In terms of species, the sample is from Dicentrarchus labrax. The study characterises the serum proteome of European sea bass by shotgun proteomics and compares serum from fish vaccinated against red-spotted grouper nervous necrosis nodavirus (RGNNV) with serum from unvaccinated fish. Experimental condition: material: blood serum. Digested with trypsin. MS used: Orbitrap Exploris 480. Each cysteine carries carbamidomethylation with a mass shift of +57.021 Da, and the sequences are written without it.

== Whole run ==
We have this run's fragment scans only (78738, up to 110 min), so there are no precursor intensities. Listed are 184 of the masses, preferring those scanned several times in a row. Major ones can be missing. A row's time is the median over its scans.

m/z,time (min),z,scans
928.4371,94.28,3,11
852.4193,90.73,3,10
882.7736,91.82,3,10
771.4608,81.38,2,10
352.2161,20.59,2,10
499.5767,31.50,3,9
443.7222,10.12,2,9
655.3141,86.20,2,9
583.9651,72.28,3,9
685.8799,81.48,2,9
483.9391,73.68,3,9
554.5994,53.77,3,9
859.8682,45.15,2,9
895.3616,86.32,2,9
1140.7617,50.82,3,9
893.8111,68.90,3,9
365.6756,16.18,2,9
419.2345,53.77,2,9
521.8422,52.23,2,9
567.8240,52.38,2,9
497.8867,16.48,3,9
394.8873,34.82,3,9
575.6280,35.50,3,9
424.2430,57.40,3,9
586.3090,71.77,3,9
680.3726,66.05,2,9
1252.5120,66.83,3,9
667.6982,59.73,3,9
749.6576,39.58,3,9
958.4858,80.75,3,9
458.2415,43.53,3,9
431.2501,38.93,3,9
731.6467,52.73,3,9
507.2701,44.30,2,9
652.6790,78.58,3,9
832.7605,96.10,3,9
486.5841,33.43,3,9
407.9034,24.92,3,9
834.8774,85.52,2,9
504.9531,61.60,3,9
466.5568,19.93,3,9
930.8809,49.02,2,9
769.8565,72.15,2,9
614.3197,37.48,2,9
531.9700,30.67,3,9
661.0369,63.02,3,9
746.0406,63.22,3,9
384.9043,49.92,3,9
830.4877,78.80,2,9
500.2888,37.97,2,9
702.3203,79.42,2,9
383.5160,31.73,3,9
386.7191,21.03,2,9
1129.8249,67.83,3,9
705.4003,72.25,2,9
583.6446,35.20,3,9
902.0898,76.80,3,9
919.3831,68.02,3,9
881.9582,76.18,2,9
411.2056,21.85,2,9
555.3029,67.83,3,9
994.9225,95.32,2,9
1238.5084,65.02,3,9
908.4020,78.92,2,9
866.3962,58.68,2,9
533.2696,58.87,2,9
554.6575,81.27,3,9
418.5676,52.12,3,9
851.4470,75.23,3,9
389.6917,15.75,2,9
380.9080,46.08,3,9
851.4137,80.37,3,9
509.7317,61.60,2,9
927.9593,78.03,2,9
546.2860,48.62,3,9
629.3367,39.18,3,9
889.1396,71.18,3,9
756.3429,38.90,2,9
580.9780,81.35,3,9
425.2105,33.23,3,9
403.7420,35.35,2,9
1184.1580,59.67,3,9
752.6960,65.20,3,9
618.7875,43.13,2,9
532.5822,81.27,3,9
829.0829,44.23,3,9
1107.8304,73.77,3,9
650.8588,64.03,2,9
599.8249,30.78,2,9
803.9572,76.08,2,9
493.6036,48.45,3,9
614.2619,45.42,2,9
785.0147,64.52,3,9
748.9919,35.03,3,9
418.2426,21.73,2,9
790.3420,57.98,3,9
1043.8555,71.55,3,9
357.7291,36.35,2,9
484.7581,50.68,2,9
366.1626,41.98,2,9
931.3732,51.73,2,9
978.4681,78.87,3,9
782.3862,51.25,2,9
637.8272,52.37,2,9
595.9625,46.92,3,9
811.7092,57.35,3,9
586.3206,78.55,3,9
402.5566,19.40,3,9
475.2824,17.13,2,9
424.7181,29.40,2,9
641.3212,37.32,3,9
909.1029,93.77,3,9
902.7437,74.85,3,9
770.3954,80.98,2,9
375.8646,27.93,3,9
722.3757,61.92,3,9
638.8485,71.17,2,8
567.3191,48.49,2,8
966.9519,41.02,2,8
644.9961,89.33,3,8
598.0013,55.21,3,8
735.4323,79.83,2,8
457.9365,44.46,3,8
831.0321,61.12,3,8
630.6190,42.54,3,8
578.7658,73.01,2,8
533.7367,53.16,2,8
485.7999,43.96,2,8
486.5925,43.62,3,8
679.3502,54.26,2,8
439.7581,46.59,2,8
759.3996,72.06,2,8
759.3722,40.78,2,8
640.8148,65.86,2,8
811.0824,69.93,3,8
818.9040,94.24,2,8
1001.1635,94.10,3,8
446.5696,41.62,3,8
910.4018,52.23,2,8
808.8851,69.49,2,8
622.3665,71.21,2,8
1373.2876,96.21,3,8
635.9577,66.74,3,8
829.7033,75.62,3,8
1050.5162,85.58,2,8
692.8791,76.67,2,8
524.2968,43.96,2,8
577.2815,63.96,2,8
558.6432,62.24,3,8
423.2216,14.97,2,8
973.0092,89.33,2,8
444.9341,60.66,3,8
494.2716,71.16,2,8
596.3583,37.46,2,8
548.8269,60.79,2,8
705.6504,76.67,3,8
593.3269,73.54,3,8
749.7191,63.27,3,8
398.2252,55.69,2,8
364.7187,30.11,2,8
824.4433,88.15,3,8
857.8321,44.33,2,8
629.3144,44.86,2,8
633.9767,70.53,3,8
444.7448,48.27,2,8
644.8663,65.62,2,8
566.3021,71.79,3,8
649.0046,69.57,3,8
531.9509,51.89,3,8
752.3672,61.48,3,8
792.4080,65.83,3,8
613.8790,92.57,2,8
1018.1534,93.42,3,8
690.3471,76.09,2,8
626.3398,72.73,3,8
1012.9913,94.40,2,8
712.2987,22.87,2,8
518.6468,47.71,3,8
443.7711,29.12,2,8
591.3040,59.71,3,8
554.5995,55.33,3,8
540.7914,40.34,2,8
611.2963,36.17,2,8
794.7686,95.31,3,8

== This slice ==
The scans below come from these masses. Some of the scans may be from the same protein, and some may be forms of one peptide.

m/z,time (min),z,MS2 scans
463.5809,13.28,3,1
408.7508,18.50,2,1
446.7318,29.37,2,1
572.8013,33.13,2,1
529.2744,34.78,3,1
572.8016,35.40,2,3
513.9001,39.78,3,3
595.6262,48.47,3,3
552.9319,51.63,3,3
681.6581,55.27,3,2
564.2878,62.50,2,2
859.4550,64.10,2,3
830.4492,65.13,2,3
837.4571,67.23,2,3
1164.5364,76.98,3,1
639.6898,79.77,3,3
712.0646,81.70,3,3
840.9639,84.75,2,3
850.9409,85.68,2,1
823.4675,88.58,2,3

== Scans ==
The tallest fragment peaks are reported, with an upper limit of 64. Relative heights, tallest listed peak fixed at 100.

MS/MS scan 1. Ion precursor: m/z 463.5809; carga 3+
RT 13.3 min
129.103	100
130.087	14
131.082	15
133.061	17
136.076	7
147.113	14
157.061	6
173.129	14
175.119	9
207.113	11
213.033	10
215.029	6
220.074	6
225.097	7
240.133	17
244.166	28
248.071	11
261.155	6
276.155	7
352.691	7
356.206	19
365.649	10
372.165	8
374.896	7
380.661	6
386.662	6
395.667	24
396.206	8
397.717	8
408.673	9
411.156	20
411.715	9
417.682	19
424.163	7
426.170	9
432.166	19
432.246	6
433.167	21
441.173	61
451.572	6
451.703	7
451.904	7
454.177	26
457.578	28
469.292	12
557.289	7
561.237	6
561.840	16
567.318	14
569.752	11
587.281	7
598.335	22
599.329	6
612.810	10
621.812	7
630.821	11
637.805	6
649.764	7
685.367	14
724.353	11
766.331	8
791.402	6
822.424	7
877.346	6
Annotation: y1-H2O at 129.103, y1-NH3 at 130.087, immonium Y at 136.076, y1 at 147.113, y2 at 276.155, y5++ at 352.691, b3 at 356.206, y6++ at 396.206, b7++ at 411.715, p-H2O+++ at 457.578, b4 at 469.292, b9++ at 557.289, y4 at 567.318, b5 at 598.335, b10-H2O++ at 612.810, b10++ at 621.812, b6 at 685.367, y6 at 791.402, b7 at 822.424
Possible peptides:
- RAQLESHYKEK (99%)

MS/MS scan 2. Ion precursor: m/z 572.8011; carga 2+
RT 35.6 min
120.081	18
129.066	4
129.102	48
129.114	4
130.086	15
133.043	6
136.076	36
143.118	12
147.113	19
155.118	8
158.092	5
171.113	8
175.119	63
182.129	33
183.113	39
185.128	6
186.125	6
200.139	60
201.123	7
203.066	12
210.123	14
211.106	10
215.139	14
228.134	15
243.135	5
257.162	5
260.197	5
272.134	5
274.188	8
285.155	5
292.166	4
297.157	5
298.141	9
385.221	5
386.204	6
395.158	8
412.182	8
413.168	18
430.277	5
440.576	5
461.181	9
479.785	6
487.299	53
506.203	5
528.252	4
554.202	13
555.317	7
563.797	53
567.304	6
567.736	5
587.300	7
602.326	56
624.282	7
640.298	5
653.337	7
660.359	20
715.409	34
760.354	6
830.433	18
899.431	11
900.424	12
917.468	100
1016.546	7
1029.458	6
Annotation: immonium R at 129.114, y1-NH3 at 158.092, y1 at 175.119, a2 at 200.139, internal-SD at 203.066, b2-H2O at 210.123, b2-NH3 at 211.106, b2 at 228.134, y2-NH3 at 257.162, y2 at 274.188, b3-H2O at 297.157, b3-NH3 at 298.141, b4-H2O at 412.182, b4-NH3 at 413.168, y4 at 430.277, y5 at 487.299, p-H2O++ at 563.797, y6 at 602.326, b6-H2O at 640.298, y7 at 715.409, y8 at 830.433, y9 at 917.468, y10 at 1016.546
Possible peptides:
- QVSDLDGGVVR (99%)

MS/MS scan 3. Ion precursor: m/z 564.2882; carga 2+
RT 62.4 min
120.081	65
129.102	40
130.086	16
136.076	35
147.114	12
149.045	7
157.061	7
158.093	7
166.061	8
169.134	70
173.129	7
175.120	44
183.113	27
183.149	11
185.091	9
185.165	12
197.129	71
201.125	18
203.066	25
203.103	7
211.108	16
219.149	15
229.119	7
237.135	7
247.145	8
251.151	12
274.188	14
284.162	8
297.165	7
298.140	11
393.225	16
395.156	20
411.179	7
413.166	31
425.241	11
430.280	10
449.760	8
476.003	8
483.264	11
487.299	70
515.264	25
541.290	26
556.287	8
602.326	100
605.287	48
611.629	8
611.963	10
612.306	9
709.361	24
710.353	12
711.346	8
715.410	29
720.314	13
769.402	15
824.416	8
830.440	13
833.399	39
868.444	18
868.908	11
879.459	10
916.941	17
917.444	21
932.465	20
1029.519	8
Relative to scan 2, this peptide measures about 17.03 Da lighter. The peaks in common include scan 2's y1, y2, y4, y5, y6, y7 and y8. Shifted by that mass: that scan's b2 to 211.108.
Annotation: y1-NH3 at 158.093, y1 at 175.120, a2 at 183.113, b2 at 211.108, y2 at 274.188, b3 at 298.140, b4-H2O at 395.156, b4 at 413.166, y4 at 430.280, y5 at 487.299, y6 at 602.326, y7 at 715.410, y8 at 830.440
Possible peptides:
- [-17.0265]-QVSDLDGGVVR (99%)
Likely co-fragmented peptide: VPVLDPM[+15.9949]WR/2 at m/z 564.80, with b2 at 197.129, y4 at 605.287, y5 at 720.314, y6 at 833.399, y7 at 932.465, y8 at 1029.519

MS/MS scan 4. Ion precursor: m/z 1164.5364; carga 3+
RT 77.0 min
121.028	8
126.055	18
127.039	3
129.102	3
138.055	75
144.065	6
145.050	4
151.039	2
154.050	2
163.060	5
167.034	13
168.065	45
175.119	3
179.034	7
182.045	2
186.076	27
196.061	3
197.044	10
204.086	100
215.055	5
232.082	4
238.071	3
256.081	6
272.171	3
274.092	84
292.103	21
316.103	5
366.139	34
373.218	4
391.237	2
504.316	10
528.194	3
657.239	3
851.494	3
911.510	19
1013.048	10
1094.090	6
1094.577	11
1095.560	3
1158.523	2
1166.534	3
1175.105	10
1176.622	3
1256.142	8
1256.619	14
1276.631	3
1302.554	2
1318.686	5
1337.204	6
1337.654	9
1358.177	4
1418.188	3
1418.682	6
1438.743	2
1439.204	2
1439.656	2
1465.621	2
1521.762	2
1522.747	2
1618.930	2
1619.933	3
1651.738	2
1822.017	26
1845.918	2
Annotation: HexNAc fragment oxonium at 138.055, HexNAc fragment oxonium at 144.065, HexNAc-2H2O oxonium at 168.065, y1 at 175.119, HexNAc-H2O oxonium at 186.076, HexNAc oxonium at 204.086, y2 at 272.171, NeuAc-H2O oxonium at 274.092, NeuAc oxonium at 292.103, HexHexNAc oxonium at 366.139, y3 at 373.218, b4 at 504.316, Hex2HexNAc oxonium at 528.194, Y1++ at 911.510, Y2++ at 1013.048, Y4++ at 1175.105, Y0 at 1618.930, Y0 13C at 1619.933, Y1 at 1822.017
Possible peptides:
- KYVLPAFN[+1872.6505]VTLTPR (90%)

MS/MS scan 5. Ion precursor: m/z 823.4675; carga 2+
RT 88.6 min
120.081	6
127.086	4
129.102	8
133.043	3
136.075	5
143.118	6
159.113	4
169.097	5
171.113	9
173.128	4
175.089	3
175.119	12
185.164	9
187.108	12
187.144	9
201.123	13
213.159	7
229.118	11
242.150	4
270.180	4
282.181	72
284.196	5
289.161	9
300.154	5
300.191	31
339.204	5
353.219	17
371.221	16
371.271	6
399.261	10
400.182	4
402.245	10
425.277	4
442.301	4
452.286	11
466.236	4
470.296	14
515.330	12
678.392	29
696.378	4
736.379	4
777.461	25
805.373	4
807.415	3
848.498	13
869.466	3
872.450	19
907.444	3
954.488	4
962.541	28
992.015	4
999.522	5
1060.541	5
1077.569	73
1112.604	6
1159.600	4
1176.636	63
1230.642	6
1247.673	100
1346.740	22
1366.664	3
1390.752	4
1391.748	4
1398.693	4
Annotation: immonium Y at 136.075, internal-VA-CO at 143.118, a2 at 159.113, b2-H2O at 169.097, internal-VA at 171.113, internal-SL-CO at 173.128, y1 at 175.119, internal-LV-CO at 185.164, b2 at 187.108, internal-SL at 201.123, internal-LV at 213.159, internal-VAV at 270.180, b3-H2O at 282.181, internal-LVA at 284.196, y2 at 289.161, b3 at 300.191, b4 at 399.261, internal-AVDN at 400.182, y3 at 402.245, a5 at 442.301, b5-H2O at 452.286, b5 at 470.296, y4 at 515.330, y5 at 678.392, y6 at 777.461, y7 at 848.498, b9 at 869.466, y8 at 962.541, y9-NH3 at 1060.541, y9 at 1077.569, y10-NH3 at 1159.600, y10 at 1176.636, y11-NH3 at 1230.642, y11 at 1247.673, y12 at 1346.740
Possible peptides:
- VSLVAVDNAVYLLNR (99%)
Likely co-fragmented peptide: IDAITTDDAGKTYFFAGPIYMR/3 at m/z 822.74, with b2 at 229.118, b3 at 300.154, y6 at 736.379, y7 at 807.415, y8 at 954.488

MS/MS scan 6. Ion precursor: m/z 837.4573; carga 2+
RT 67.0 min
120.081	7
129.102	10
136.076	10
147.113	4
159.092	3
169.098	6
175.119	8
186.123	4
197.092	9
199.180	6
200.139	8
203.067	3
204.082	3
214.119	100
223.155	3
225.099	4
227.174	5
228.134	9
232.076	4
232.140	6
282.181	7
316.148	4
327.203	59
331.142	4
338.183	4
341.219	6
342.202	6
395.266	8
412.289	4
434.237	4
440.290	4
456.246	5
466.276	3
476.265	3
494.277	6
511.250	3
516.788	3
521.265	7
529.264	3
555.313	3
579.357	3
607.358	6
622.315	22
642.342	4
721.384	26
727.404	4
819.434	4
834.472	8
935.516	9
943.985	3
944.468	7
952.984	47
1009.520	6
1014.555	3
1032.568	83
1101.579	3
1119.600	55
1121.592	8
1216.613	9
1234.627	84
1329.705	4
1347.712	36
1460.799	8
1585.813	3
Annotation: no ion series assigned
Possible peptides: no peptide assigned

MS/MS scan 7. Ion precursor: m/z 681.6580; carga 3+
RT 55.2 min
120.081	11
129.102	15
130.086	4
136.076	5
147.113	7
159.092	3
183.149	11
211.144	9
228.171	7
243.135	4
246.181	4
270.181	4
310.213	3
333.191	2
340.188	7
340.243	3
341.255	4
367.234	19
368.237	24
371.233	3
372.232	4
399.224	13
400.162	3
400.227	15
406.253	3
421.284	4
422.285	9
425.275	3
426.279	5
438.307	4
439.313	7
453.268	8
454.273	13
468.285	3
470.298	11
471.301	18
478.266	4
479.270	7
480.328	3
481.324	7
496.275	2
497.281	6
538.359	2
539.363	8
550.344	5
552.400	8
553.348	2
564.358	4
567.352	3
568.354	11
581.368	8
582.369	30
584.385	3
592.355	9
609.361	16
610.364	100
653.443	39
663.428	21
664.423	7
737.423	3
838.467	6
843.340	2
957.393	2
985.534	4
Annotation: immonium F at 120.081, y1-H2O at 129.102, y1-NH3 at 130.086, y1 at 147.113, immonium W at 159.092, y2-H2O at 228.171, y2 at 246.181, b3 at 400.162, y6 at 737.423, y7 at 838.467, b6 at 843.340, b7 at 957.393, y8 at 985.534
Possible peptides:
- FDHWEQNTFTSKFEVK (90%)

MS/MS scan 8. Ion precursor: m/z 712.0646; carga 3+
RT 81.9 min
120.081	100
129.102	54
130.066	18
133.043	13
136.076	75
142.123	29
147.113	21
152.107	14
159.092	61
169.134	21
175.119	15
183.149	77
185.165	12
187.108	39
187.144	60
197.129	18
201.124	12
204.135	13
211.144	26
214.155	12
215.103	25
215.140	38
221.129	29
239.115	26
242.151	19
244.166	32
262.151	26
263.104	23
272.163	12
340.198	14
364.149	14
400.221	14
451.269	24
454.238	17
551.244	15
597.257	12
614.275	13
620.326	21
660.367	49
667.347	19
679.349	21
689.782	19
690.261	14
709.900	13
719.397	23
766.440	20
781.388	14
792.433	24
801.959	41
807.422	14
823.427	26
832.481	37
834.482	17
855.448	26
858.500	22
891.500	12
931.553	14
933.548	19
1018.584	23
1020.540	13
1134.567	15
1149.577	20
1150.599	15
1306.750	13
Annotation: immonium F at 120.081, y1-H2O at 129.102, immonium Y at 136.076, y1 at 147.113, y2 at 244.166, b3 at 272.163, b4 at 400.221, y7 at 834.482, y8 at 933.548, y11 at 1306.750
Possible peptides:
- TGIQIVESPYIVSFKDIPK (90%)
Likely co-fragmented peptide: EGGYSVIVSIGESK/2 at m/z 712.87, with y6 at 620.326, y7 at 719.397, y8 at 832.481, y9 at 931.553, y10 at 1018.584

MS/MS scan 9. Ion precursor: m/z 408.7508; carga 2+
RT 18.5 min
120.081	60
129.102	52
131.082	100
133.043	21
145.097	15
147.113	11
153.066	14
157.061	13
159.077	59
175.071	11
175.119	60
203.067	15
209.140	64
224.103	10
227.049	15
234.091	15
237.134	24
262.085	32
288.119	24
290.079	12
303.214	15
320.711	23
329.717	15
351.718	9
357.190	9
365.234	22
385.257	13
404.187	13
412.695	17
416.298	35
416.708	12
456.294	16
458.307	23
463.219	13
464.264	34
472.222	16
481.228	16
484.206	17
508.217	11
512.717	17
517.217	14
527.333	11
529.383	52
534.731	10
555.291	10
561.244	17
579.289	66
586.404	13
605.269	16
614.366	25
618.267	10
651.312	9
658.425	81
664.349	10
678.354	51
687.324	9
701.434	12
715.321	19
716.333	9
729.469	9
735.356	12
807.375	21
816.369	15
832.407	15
Annotation: a2 at 131.082, b2 at 159.077, y1 at 175.119, b3 at 288.119, y2 at 303.214, y5-H2O++ at 320.711, y5++ at 329.717, y6++ at 365.234, y3 at 416.298, y4 at 529.383, y5 at 658.425, y6 at 729.469
Possible peptides:
- SAELLKR (99%)

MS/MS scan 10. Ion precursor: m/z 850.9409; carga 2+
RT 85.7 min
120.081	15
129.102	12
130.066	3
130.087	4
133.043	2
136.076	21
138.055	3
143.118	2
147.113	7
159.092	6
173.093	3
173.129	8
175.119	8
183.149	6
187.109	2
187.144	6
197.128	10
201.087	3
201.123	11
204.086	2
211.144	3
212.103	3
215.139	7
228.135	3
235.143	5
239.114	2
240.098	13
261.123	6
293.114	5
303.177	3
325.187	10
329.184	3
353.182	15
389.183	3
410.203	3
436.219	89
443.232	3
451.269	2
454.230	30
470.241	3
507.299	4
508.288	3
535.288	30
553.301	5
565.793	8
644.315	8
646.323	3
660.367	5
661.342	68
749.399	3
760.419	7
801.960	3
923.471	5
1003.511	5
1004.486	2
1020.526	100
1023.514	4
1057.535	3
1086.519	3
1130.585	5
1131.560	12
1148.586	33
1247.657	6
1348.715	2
Annotation: immonium F at 120.081, immonium Y at 136.076, internal-TV-CO at 173.129, y1 at 175.119, internal-IT-CO at 187.144, internal-VP at 197.128, internal-TV at 201.123, a2 at 212.103, internal-IT at 215.139, internal-VQ at 228.135, b2 at 240.098, internal-PY at 261.123, y2 at 303.177, a3 at 325.187, internal-TVQ at 329.184, b3 at 353.182, internal-QPY at 389.183, b4-H2O at 436.219, b4 at 454.230, b5-H2O at 535.288, b5 at 553.301, y5-NH3 at 644.315, y5 at 661.342, y6 at 760.419, y7 at 923.471, y8-NH3 at 1003.511, y8 at 1020.526, b9-NH3 at 1023.514, y9-NH3 at 1131.560, y9 at 1148.586, y10 at 1247.657, y11 at 1348.715
Possible peptides:
- [-17.0265]-QQITVQPYVPFNQR (99%)

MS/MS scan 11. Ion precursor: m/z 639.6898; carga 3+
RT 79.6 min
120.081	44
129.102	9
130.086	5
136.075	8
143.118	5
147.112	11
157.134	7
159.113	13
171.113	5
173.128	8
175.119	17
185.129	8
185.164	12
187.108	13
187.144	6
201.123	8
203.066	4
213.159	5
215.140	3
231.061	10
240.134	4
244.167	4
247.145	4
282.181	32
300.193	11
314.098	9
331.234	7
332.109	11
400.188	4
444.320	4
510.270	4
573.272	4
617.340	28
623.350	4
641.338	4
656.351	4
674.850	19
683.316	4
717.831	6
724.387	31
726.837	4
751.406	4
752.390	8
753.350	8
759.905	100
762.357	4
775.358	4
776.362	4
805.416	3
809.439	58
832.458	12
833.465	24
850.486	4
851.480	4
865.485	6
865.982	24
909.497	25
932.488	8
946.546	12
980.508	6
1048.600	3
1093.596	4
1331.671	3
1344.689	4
Compared with scan 5, this peptide measures about 271.13 Da heavier. Shared peaks include scan 5's b2, b3 and y1. Moved by the same mass: scan 5's y6 to 1048.600 (y8 here).
Annotation: immonium Y at 136.075, internal-VA-CO at 143.118, a2 at 159.113, internal-VA at 171.113, internal-SL-CO at 173.128, y1 at 175.119, internal-LV-CO at 185.164, b2 at 187.108, internal-SL at 201.123, internal-LV at 213.159, b3-H2O at 282.181, b3 at 300.193, y10++ at 617.340, y5-NH3 at 656.351, y11++ at 674.850, y12++ at 724.387, y13++ at 759.905, y14++ at 809.439, y15++ at 865.982, y16++ at 909.497, y7-NH3 at 932.488, y8 at 1048.600, y11-NH3 at 1331.671
Possible peptides:
- VSLVAVDNAVYLLNRDR (99%)
Likely co-fragmented peptide: LALDLEIATYR/2 at m/z 639.36, with b2 at 185.129, y4 at 510.270, y5 at 623.350, y6 at 752.390, y8 at 980.508, y9 at 1093.596

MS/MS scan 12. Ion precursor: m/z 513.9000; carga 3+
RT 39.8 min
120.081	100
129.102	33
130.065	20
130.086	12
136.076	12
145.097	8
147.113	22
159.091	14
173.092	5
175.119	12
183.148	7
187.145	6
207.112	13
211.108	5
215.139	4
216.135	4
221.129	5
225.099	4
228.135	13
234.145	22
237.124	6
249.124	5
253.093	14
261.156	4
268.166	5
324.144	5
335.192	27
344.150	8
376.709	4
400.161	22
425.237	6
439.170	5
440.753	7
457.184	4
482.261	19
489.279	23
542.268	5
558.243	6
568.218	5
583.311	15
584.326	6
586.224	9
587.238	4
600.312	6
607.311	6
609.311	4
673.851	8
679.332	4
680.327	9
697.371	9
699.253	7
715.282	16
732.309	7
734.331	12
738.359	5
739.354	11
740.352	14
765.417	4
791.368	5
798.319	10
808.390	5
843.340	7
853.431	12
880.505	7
Relative to scan 7, this peptide measures about 503.27 Da lighter. The peaks in common include scan 7's b3, b6 and y1. Moved by the same mass: scan 7's y6 to 234.145 (y2 here), y7 to 335.192 (y3 here), y8 to 482.261 (y4 here).
Annotation: immonium F at 120.081, y1-H2O at 129.102, y1-NH3 at 130.086, y1 at 147.113, immonium W at 159.091, y2-H2O at 216.135, internal-TF-CO at 221.129, internal-DH-CO at 225.099, y2 at 234.145, internal-TF at 249.124, internal-DH at 253.093, internal-HW at 324.144, y3 at 335.192, b3 at 400.161, internal-DHW at 439.170, y4 at 482.261, internal-DHWE at 568.218, y5 at 583.311, y6-NH3 at 680.327, b5 at 715.282, y7-NH3 at 808.390, b6 at 843.340
Possible peptides:
- FDHWEQNTFTSK (99%)

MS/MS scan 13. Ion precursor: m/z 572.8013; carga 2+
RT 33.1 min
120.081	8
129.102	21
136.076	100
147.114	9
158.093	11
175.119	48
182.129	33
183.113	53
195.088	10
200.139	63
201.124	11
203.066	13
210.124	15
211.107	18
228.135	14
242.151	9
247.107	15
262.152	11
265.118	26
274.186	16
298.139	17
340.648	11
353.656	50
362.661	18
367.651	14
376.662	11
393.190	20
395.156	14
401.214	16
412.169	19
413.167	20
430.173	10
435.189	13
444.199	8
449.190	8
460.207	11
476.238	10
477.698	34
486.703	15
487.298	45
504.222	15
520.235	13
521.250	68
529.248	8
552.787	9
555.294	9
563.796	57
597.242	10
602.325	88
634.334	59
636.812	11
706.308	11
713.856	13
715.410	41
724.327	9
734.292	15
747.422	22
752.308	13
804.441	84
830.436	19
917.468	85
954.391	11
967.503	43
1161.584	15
The same precursor as scan 2, but 2 min earlier. Shared peaks include scan 2's b2, y1, y2, y5, y6, y7, y8 and y9.
Annotation: y1-NH3 at 158.093, y1 at 175.119, a2 at 200.139, b2-H2O at 210.124, b2-NH3 at 211.107, b2 at 228.135, y2 at 274.186, b3-NH3 at 298.139, b4-NH3 at 413.167, y5 at 487.298, p-H2O++ at 563.796, y6 at 602.325, y7 at 715.410, y8 at 830.436, y9 at 917.468
Possible peptides:
- QVSDLDGGVVR (99%)

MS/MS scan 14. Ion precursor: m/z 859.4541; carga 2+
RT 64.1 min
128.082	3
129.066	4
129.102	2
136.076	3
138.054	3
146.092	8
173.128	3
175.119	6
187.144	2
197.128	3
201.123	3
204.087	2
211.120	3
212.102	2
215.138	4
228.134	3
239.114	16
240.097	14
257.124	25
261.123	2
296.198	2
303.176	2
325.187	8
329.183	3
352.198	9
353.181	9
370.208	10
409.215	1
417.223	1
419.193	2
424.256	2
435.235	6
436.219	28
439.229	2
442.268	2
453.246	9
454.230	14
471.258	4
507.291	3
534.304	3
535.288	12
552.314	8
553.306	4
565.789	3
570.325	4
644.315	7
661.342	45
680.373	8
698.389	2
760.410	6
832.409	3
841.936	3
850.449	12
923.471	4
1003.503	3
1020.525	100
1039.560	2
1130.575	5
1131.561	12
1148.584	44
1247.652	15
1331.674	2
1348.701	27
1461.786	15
Against scan 10, the neutral mass is about 17.03 Da heavier. Shared peaks include scan 10's y2, y5, y6, y7, y8, y9, y10 and y11. Moved by the same mass: that scan's b2 to 257.124, b3 to 370.208, b4 to 471.258, b5 to 570.325.
Annotation: immonium Y at 136.076, internal-TV-CO at 173.128, y1 at 175.119, internal-IT-CO at 187.144, internal-VP at 197.128, internal-TV at 201.123, internal-IT at 215.138, internal-VQ at 228.134, b2-H2O at 239.114, b2-NH3 at 240.097, b2 at 257.124, internal-PY at 261.123, y2 at 303.176, internal-VQP at 325.187, internal-TVQ at 329.183, b3-H2O at 352.198, b3-NH3 at 353.181, b3 at 370.208, y3 at 417.223, internal-QITV at 442.268, b4-H2O at 453.246, b4-NH3 at 454.230, b4 at 471.258, b5-H2O at 552.314, b5 at 570.325, y5-NH3 at 644.315, y5 at 661.342, b6-H2O at 680.373, b6 at 698.389, y6 at 760.410, p-H2O++ at 850.449, y7 at 923.471, y8-NH3 at 1003.503, y8 at 1020.525, b9-H2O at 1039.560, y9-NH3 at 1131.561, y9 at 1148.584, y10 at 1247.652, y11-NH3 at 1331.674, y11 at 1348.701, y12 at 1461.786
Possible peptides:
- QQITVQPYVPFNQR (99%)

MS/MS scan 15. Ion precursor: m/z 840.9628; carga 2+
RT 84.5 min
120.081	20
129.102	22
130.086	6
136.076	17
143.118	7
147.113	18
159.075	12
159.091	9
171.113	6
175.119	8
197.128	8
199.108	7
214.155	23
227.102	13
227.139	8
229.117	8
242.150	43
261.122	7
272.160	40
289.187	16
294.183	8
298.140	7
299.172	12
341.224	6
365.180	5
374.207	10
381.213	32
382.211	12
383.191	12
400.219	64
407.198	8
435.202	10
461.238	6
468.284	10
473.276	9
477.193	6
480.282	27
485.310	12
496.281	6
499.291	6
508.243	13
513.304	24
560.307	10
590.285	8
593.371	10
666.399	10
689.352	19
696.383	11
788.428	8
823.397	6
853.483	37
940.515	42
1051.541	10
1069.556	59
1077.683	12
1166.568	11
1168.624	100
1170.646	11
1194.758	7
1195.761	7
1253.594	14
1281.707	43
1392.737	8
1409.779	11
Against scan 8, this peptide measures about 453.26 Da lighter. The peaks in common include that scan's b3, b4 and y1. Moved by the same mass: scan 8's y7 to 381.213 (y3 here), y8 to 480.282 (y4 here), y11 to 853.483 (y7 here).
Annotation: immonium F at 120.081, y1-H2O at 129.102, y1-NH3 at 130.086, immonium Y at 136.076, internal-GI-CO at 143.118, y1 at 147.113, b2 at 159.075, internal-GI at 171.113, internal-IQ-CO at 214.155, internal-VE at 229.117, internal-IQ at 242.150, internal-PY at 261.122, b3 at 272.160, y2 at 294.183, internal-GIQ at 299.172, internal-PYI at 374.207, y3 at 381.213, b4-H2O at 382.211, b4-NH3 at 383.191, b4 at 400.219, internal-SPYI at 461.238, internal-PYIV at 473.276, y4 at 480.282, a5 at 485.310, b5-NH3 at 496.281, b5 at 513.304, internal-PYIVS at 560.307, y5 at 593.371, y12-H2O++ at 696.383, y7 at 853.483, y8 at 940.515, y9-H2O at 1051.541, y9 at 1069.556, y10 at 1168.624, y11 at 1281.707, y12-NH3 at 1392.737, y12 at 1409.779
Possible peptides:
- TGIQIVESPYIVSFK (99%)

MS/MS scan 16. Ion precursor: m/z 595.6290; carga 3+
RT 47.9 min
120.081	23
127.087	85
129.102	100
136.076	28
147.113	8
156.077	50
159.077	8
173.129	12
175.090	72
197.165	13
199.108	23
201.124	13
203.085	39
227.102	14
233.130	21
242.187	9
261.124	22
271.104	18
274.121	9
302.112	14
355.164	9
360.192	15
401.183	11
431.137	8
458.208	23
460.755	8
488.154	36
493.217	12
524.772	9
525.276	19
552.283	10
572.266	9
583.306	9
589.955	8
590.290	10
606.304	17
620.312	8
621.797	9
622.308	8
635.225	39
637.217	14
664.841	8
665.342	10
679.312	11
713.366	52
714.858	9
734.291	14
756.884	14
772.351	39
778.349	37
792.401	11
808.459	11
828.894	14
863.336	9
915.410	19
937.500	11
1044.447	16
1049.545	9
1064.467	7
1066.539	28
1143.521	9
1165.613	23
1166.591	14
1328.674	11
Annotation: b2 at 242.187, internal-WDV at 401.183, y8++ at 458.208, y4 at 493.217, b4-H2O at 525.276, y10++ at 572.266, p-NH3+++ at 589.955, b10++ at 590.290, y5 at 606.304, y11++ at 621.797, y12++ at 679.312, y13++ at 772.351, y7 at 778.349, y14++ at 828.894, y8 at 915.410, y9 at 1044.447, y10 at 1143.521
Possible peptides:
- KIWDVVEHGDIGCTR (99%)
Likely co-fragmented peptide: AMASPYVEEYKEQLK/3 at m/z 595.96, with y1 at 147.113, b2 at 203.085, b3 at 274.121, y6 at 808.459, y7 at 937.500, y8 at 1066.539, y9 at 1165.613, y10 at 1328.674

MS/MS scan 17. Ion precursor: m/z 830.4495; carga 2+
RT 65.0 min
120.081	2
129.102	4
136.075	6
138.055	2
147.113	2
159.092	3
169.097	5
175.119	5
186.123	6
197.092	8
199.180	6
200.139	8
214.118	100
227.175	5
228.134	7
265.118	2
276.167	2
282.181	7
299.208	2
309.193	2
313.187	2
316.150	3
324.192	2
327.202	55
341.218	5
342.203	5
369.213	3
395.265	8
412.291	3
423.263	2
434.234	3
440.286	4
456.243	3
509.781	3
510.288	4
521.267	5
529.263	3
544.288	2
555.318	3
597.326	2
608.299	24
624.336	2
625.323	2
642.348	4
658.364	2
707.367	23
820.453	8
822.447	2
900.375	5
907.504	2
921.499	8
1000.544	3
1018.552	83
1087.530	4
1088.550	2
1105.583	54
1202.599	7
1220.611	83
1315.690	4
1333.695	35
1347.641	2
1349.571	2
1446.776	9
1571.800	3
Annotation: y1 at 175.119, a2 at 186.123, b2-NH3 at 197.092, internal-LL-CO at 199.180, internal-NL-CO at 200.139, b2 at 214.118, internal-LL at 227.175, internal-NL at 228.134, y2 at 276.167, a3 at 299.208, b3-H2O at 309.193, internal-LDS at 316.150, b3 at 327.202, internal-NLL at 341.218, internal-LLD at 342.203, a4 at 412.291, b4-NH3 at 423.263, y4 at 434.234, b4 at 440.286, internal-NLLD at 456.243, y10++ at 509.781, y5 at 521.267, y11-H2O++ at 544.288, b5 at 555.318, y6 at 608.299, b6-H2O at 624.336, b6-NH3 at 625.323, b6 at 642.348, y7 at 707.367, y8 at 820.453, y9 at 921.499, y10-H2O at 1000.544, y10 at 1018.552, y11-NH3 at 1088.550, y11 at 1105.583, y12-H2O at 1202.599, y12 at 1220.611, y13-H2O at 1315.690, y13 at 1333.695, y14 at 1446.776
Possible peptides:
- VNLLDSPTIVSSGTTR (99%)

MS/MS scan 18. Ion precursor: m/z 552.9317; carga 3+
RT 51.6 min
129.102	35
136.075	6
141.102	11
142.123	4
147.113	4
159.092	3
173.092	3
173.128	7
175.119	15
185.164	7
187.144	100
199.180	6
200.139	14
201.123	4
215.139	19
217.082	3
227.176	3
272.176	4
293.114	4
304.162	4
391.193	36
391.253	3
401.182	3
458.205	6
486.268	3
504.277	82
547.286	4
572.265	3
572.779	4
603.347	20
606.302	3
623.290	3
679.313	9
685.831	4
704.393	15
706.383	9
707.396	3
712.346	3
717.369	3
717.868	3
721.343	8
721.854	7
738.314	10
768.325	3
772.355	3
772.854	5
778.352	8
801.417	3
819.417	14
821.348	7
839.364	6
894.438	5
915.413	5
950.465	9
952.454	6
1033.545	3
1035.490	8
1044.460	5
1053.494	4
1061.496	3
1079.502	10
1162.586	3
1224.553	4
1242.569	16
Against scan 16, the neutral mass is about 128.09 Da lighter. Shared peaks include scan 16's y5, y7, y8, y8++, y9, y10++, y12++ and y13++.
Annotation: immonium W at 159.092, y1 at 175.119, a2 at 272.176, y8++ at 458.205, y10++ at 572.265, y5 at 606.302, y12++ at 679.313, y6 at 721.343, y13++ at 772.355, y13++ 13C at 772.854, y7 at 778.352, y8 at 915.413, y9 at 1044.460
Possible peptides:
- IWDVVEHGDIGCTR (90%)
Likely co-fragmented peptide: TIAKYEMDTVLSER/3 at m/z 552.61, with b2 at 215.139, y2 at 304.162, y3 at 391.193, y4 at 504.277, y5 at 603.347, y6 at 704.393, b6 at 706.383, y7 at 819.417, y8 at 950.465, b9 at 1053.494, y9 at 1079.502, y10 at 1242.569

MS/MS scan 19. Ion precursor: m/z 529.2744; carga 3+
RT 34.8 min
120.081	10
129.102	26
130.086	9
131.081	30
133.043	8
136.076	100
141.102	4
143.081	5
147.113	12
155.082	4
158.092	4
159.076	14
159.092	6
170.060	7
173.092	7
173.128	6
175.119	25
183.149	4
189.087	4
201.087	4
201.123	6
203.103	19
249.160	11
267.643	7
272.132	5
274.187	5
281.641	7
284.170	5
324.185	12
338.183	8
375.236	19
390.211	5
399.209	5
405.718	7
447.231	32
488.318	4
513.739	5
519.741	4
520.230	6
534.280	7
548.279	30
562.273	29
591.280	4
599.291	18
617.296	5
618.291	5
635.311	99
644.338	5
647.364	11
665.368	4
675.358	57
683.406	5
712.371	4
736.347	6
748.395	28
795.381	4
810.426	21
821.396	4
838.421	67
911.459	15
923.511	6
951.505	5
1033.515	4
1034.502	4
Annotation: internal-TG-CO at 131.081, immonium Y at 136.076, y1-NH3 at 158.092, internal-TG at 159.076, internal-IS-CO at 173.128, y1 at 175.119, internal-ST at 189.087, internal-IS at 201.123, y2-NH3 at 272.132, b4++ at 281.641, b5++ at 338.183, y3 at 390.211, b3 at 399.209, y4 at 447.231, a4 at 534.280, y5 at 548.279, b4 at 562.273, y6-H2O at 617.296, y6 at 635.311, a5 at 647.364, b5 at 675.358, y7 at 748.395, a6 at 810.426, b6-NH3 at 821.396, b6 at 838.421, y8 at 911.459, a7 at 923.511, b7 at 951.505
Possible peptides:
- QRNYLYISTGTNR (99%)

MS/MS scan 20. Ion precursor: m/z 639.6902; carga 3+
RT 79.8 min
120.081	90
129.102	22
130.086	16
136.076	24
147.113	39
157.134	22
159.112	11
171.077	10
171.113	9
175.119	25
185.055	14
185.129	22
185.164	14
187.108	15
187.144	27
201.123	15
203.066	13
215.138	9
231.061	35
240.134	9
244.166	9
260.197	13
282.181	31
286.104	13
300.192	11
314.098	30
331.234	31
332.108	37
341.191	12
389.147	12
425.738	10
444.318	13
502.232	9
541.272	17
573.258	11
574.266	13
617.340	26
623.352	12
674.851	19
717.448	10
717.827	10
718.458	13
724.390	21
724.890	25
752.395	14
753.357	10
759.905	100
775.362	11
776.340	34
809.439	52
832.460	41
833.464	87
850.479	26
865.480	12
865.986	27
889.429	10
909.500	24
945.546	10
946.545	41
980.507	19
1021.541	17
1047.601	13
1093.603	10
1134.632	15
The same precursor as scan 11 and at about the same time. The peaks in common include that scan's y1, y10++, y11++, y12++, y13++, y14++, y15++ and y16++.
Annotation: immonium Y at 136.076, a2 at 159.112, y1 at 175.119, b2 at 187.108, b3-H2O at 282.181, b3 at 300.192, y10++ at 617.340, y11++ at 674.851, y12++ at 724.390, y12++ 13C at 724.890, y13++ at 759.905, y14++ at 809.439, y15++ at 865.986, y16++ at 909.500
Possible peptides:
- VSLVAVDNAVYLLNRDR (99%)
Likely co-fragmented peptide: DNTIDCIIAIK/2 at m/z 638.33, with y1 at 147.113, y2 at 260.197, y3 at 331.234, y4 at 444.318, y7 at 832.460, y8 at 945.546

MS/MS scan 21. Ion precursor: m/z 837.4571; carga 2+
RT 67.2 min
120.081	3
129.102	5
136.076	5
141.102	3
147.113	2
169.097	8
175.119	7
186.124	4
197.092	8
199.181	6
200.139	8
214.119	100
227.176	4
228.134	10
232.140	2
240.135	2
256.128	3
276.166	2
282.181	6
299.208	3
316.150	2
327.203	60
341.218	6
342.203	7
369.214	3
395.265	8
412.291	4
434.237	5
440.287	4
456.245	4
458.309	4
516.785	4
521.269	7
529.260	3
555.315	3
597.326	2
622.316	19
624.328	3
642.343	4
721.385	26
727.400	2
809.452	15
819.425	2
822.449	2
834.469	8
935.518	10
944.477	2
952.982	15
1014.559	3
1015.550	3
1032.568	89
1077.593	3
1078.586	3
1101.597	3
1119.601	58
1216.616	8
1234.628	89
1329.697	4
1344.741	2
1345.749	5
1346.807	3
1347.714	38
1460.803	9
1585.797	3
Annotation: no ion series assigned
Possible peptides: unknown

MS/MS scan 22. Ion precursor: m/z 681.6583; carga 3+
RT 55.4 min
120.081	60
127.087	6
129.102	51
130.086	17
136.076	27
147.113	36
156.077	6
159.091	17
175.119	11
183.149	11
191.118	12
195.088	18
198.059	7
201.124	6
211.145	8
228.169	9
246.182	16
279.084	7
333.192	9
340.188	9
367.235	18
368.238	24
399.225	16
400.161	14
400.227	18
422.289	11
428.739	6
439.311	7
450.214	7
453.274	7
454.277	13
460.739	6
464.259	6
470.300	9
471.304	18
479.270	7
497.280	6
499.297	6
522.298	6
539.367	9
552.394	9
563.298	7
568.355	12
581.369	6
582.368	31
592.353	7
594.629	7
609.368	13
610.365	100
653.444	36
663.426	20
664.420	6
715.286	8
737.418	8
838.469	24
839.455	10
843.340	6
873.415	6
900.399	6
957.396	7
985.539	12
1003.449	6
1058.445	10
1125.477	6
The same precursor as scan 7 and at about the same time. Shared peaks include that scan's b3, b6, b7, y1, y2, y6, y7 and y8.
Annotation: immonium F at 120.081, y1-H2O at 129.102, y1-NH3 at 130.086, y1 at 147.113, immonium W at 159.091, y2-H2O at 228.169, y2 at 246.182, b3 at 400.161, y4 at 522.298, b5 at 715.286, y6 at 737.418, y7 at 838.469, b6 at 843.340, b7 at 957.396, y8 at 985.539, b8 at 1058.445
Possible peptides:
- FDHWEQNTFTSKFEVK (99%)

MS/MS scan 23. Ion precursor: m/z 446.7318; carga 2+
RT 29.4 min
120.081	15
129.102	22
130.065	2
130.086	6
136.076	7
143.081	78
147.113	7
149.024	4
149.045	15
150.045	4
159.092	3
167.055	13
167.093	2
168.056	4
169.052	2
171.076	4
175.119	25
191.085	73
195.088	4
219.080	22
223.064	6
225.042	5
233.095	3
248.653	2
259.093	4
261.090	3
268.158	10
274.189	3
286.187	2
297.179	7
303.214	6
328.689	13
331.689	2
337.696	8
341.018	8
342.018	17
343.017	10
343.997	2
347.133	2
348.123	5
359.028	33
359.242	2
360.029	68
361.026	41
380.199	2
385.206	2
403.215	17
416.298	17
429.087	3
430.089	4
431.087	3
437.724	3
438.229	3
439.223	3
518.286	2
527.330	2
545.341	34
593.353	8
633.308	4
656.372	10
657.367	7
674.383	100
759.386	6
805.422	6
Annotation: y1 at 175.119, a2 at 191.085, b2 at 219.080, internal-ME-CO at 233.095, internal-EE at 259.093, internal-ME at 261.090, y2-NH3 at 286.187, y2 at 303.214, y5-H2O++ at 328.689, y5++ at 337.696, b3 at 348.123, y6++ at 403.215, y3 at 416.298, p-H2O++ at 437.724, p-H2O++ 13C at 438.229, y4-H2O at 527.330, y4 at 545.341, y5-H2O at 656.372, y5 at 674.383, y6 at 805.422
Possible peptides:
- SMEELKR (99%)

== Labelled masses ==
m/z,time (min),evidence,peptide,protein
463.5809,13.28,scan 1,RAQLESHYKEK,"Complement component c3b, tandem duplicate 1 (A0A8C4GSL5)"
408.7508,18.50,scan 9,SAELLKR,"Complement component c3b, tandem duplicate 1 (A0A8C4GSL5)"
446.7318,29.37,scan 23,SMEELKR,"Complement component c3b, tandem duplicate 1 (A0A8C4GSL5)"
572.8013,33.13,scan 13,QVSDLDGGVVR,"Complement component c3b, tandem duplicate 1 (A0A8C4GSL5)"
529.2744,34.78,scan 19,QRNYLYISTGTNR,"Complement component c3b, tandem duplicate 1 (A0A8C4GSL5)"
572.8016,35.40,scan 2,QVSDLDGGVVR,"Complement component c3b, tandem duplicate 1 (A0A8C4GSL5)"
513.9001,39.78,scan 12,FDHWEQNTFTSK,"Complement component c3b, tandem duplicate 1 (A0A8C4GSL5)"
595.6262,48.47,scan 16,KIWDVVEHGDIGCTR,"Complement component c3b, tandem duplicate 1 (A0A8C4GSL5)"
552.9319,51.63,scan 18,IWDVVEHGDIGCTR,"Complement component c3b, tandem duplicate 1 (A0A8C4GSL5)"
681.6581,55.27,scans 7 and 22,FDHWEQNTFTSKFEVK,"Complement component c3b, tandem duplicate 1 (A0A8C4GSL5)"
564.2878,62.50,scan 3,[-17.0265]-QVSDLDGGVVR,"Complement component c3b, tandem duplicate 1 (A0A8C4GSL5)"
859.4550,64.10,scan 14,QQITVQPYVPFNQR,"Complement component c3b, tandem duplicate 1 (A0A8C4GSL5)"
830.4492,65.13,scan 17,VNLLDSPTIVSSGTTR,"Complement component c3b, tandem duplicate 1 (A0A8C4GSL5)"
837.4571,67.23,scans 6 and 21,unlabelled,-
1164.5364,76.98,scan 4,KYVLPAFN[+1872.6505]VTLTPR,"Complement component c3b, tandem duplicate 1 (A0A8C4GSL5)"
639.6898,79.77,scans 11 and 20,VSLVAVDNAVYLLNRDR,"Complement component c3b, tandem duplicate 1 (A0A8C4GSL5)"
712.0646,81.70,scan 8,TGIQIVESPYIVSFKDIPK,"Complement component c3b, tandem duplicate 1 (A0A8C4GSL5)"
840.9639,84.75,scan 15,TGIQIVESPYIVSFK,"Complement component c3b, tandem duplicate 1 (A0A8C4GSL5)"
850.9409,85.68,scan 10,[-17.0265]-QQITVQPYVPFNQR,"Complement component c3b, tandem duplicate 1 (A0A8C4GSL5)"
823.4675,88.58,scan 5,VSLVAVDNAVYLLNR,"Complement component c3b, tandem duplicate 1 (A0A8C4GSL5)"

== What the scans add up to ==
- Scans 1, 2, 3, 4, 5, 7, 8, 9, 10, 11, 12, 13, 14, 15, 16, 17, 18, 19, 20, 22 and 23: 16 peptides of Complement component c3b, tandem duplicate 1 (LOC127354096, A0A8C4GSL5). These scans cover residues 240-269, 318-328, 330-336, 369-387, 416-431, 463-489, 617-633, 638-652 and 694-711 of its 1784 residues.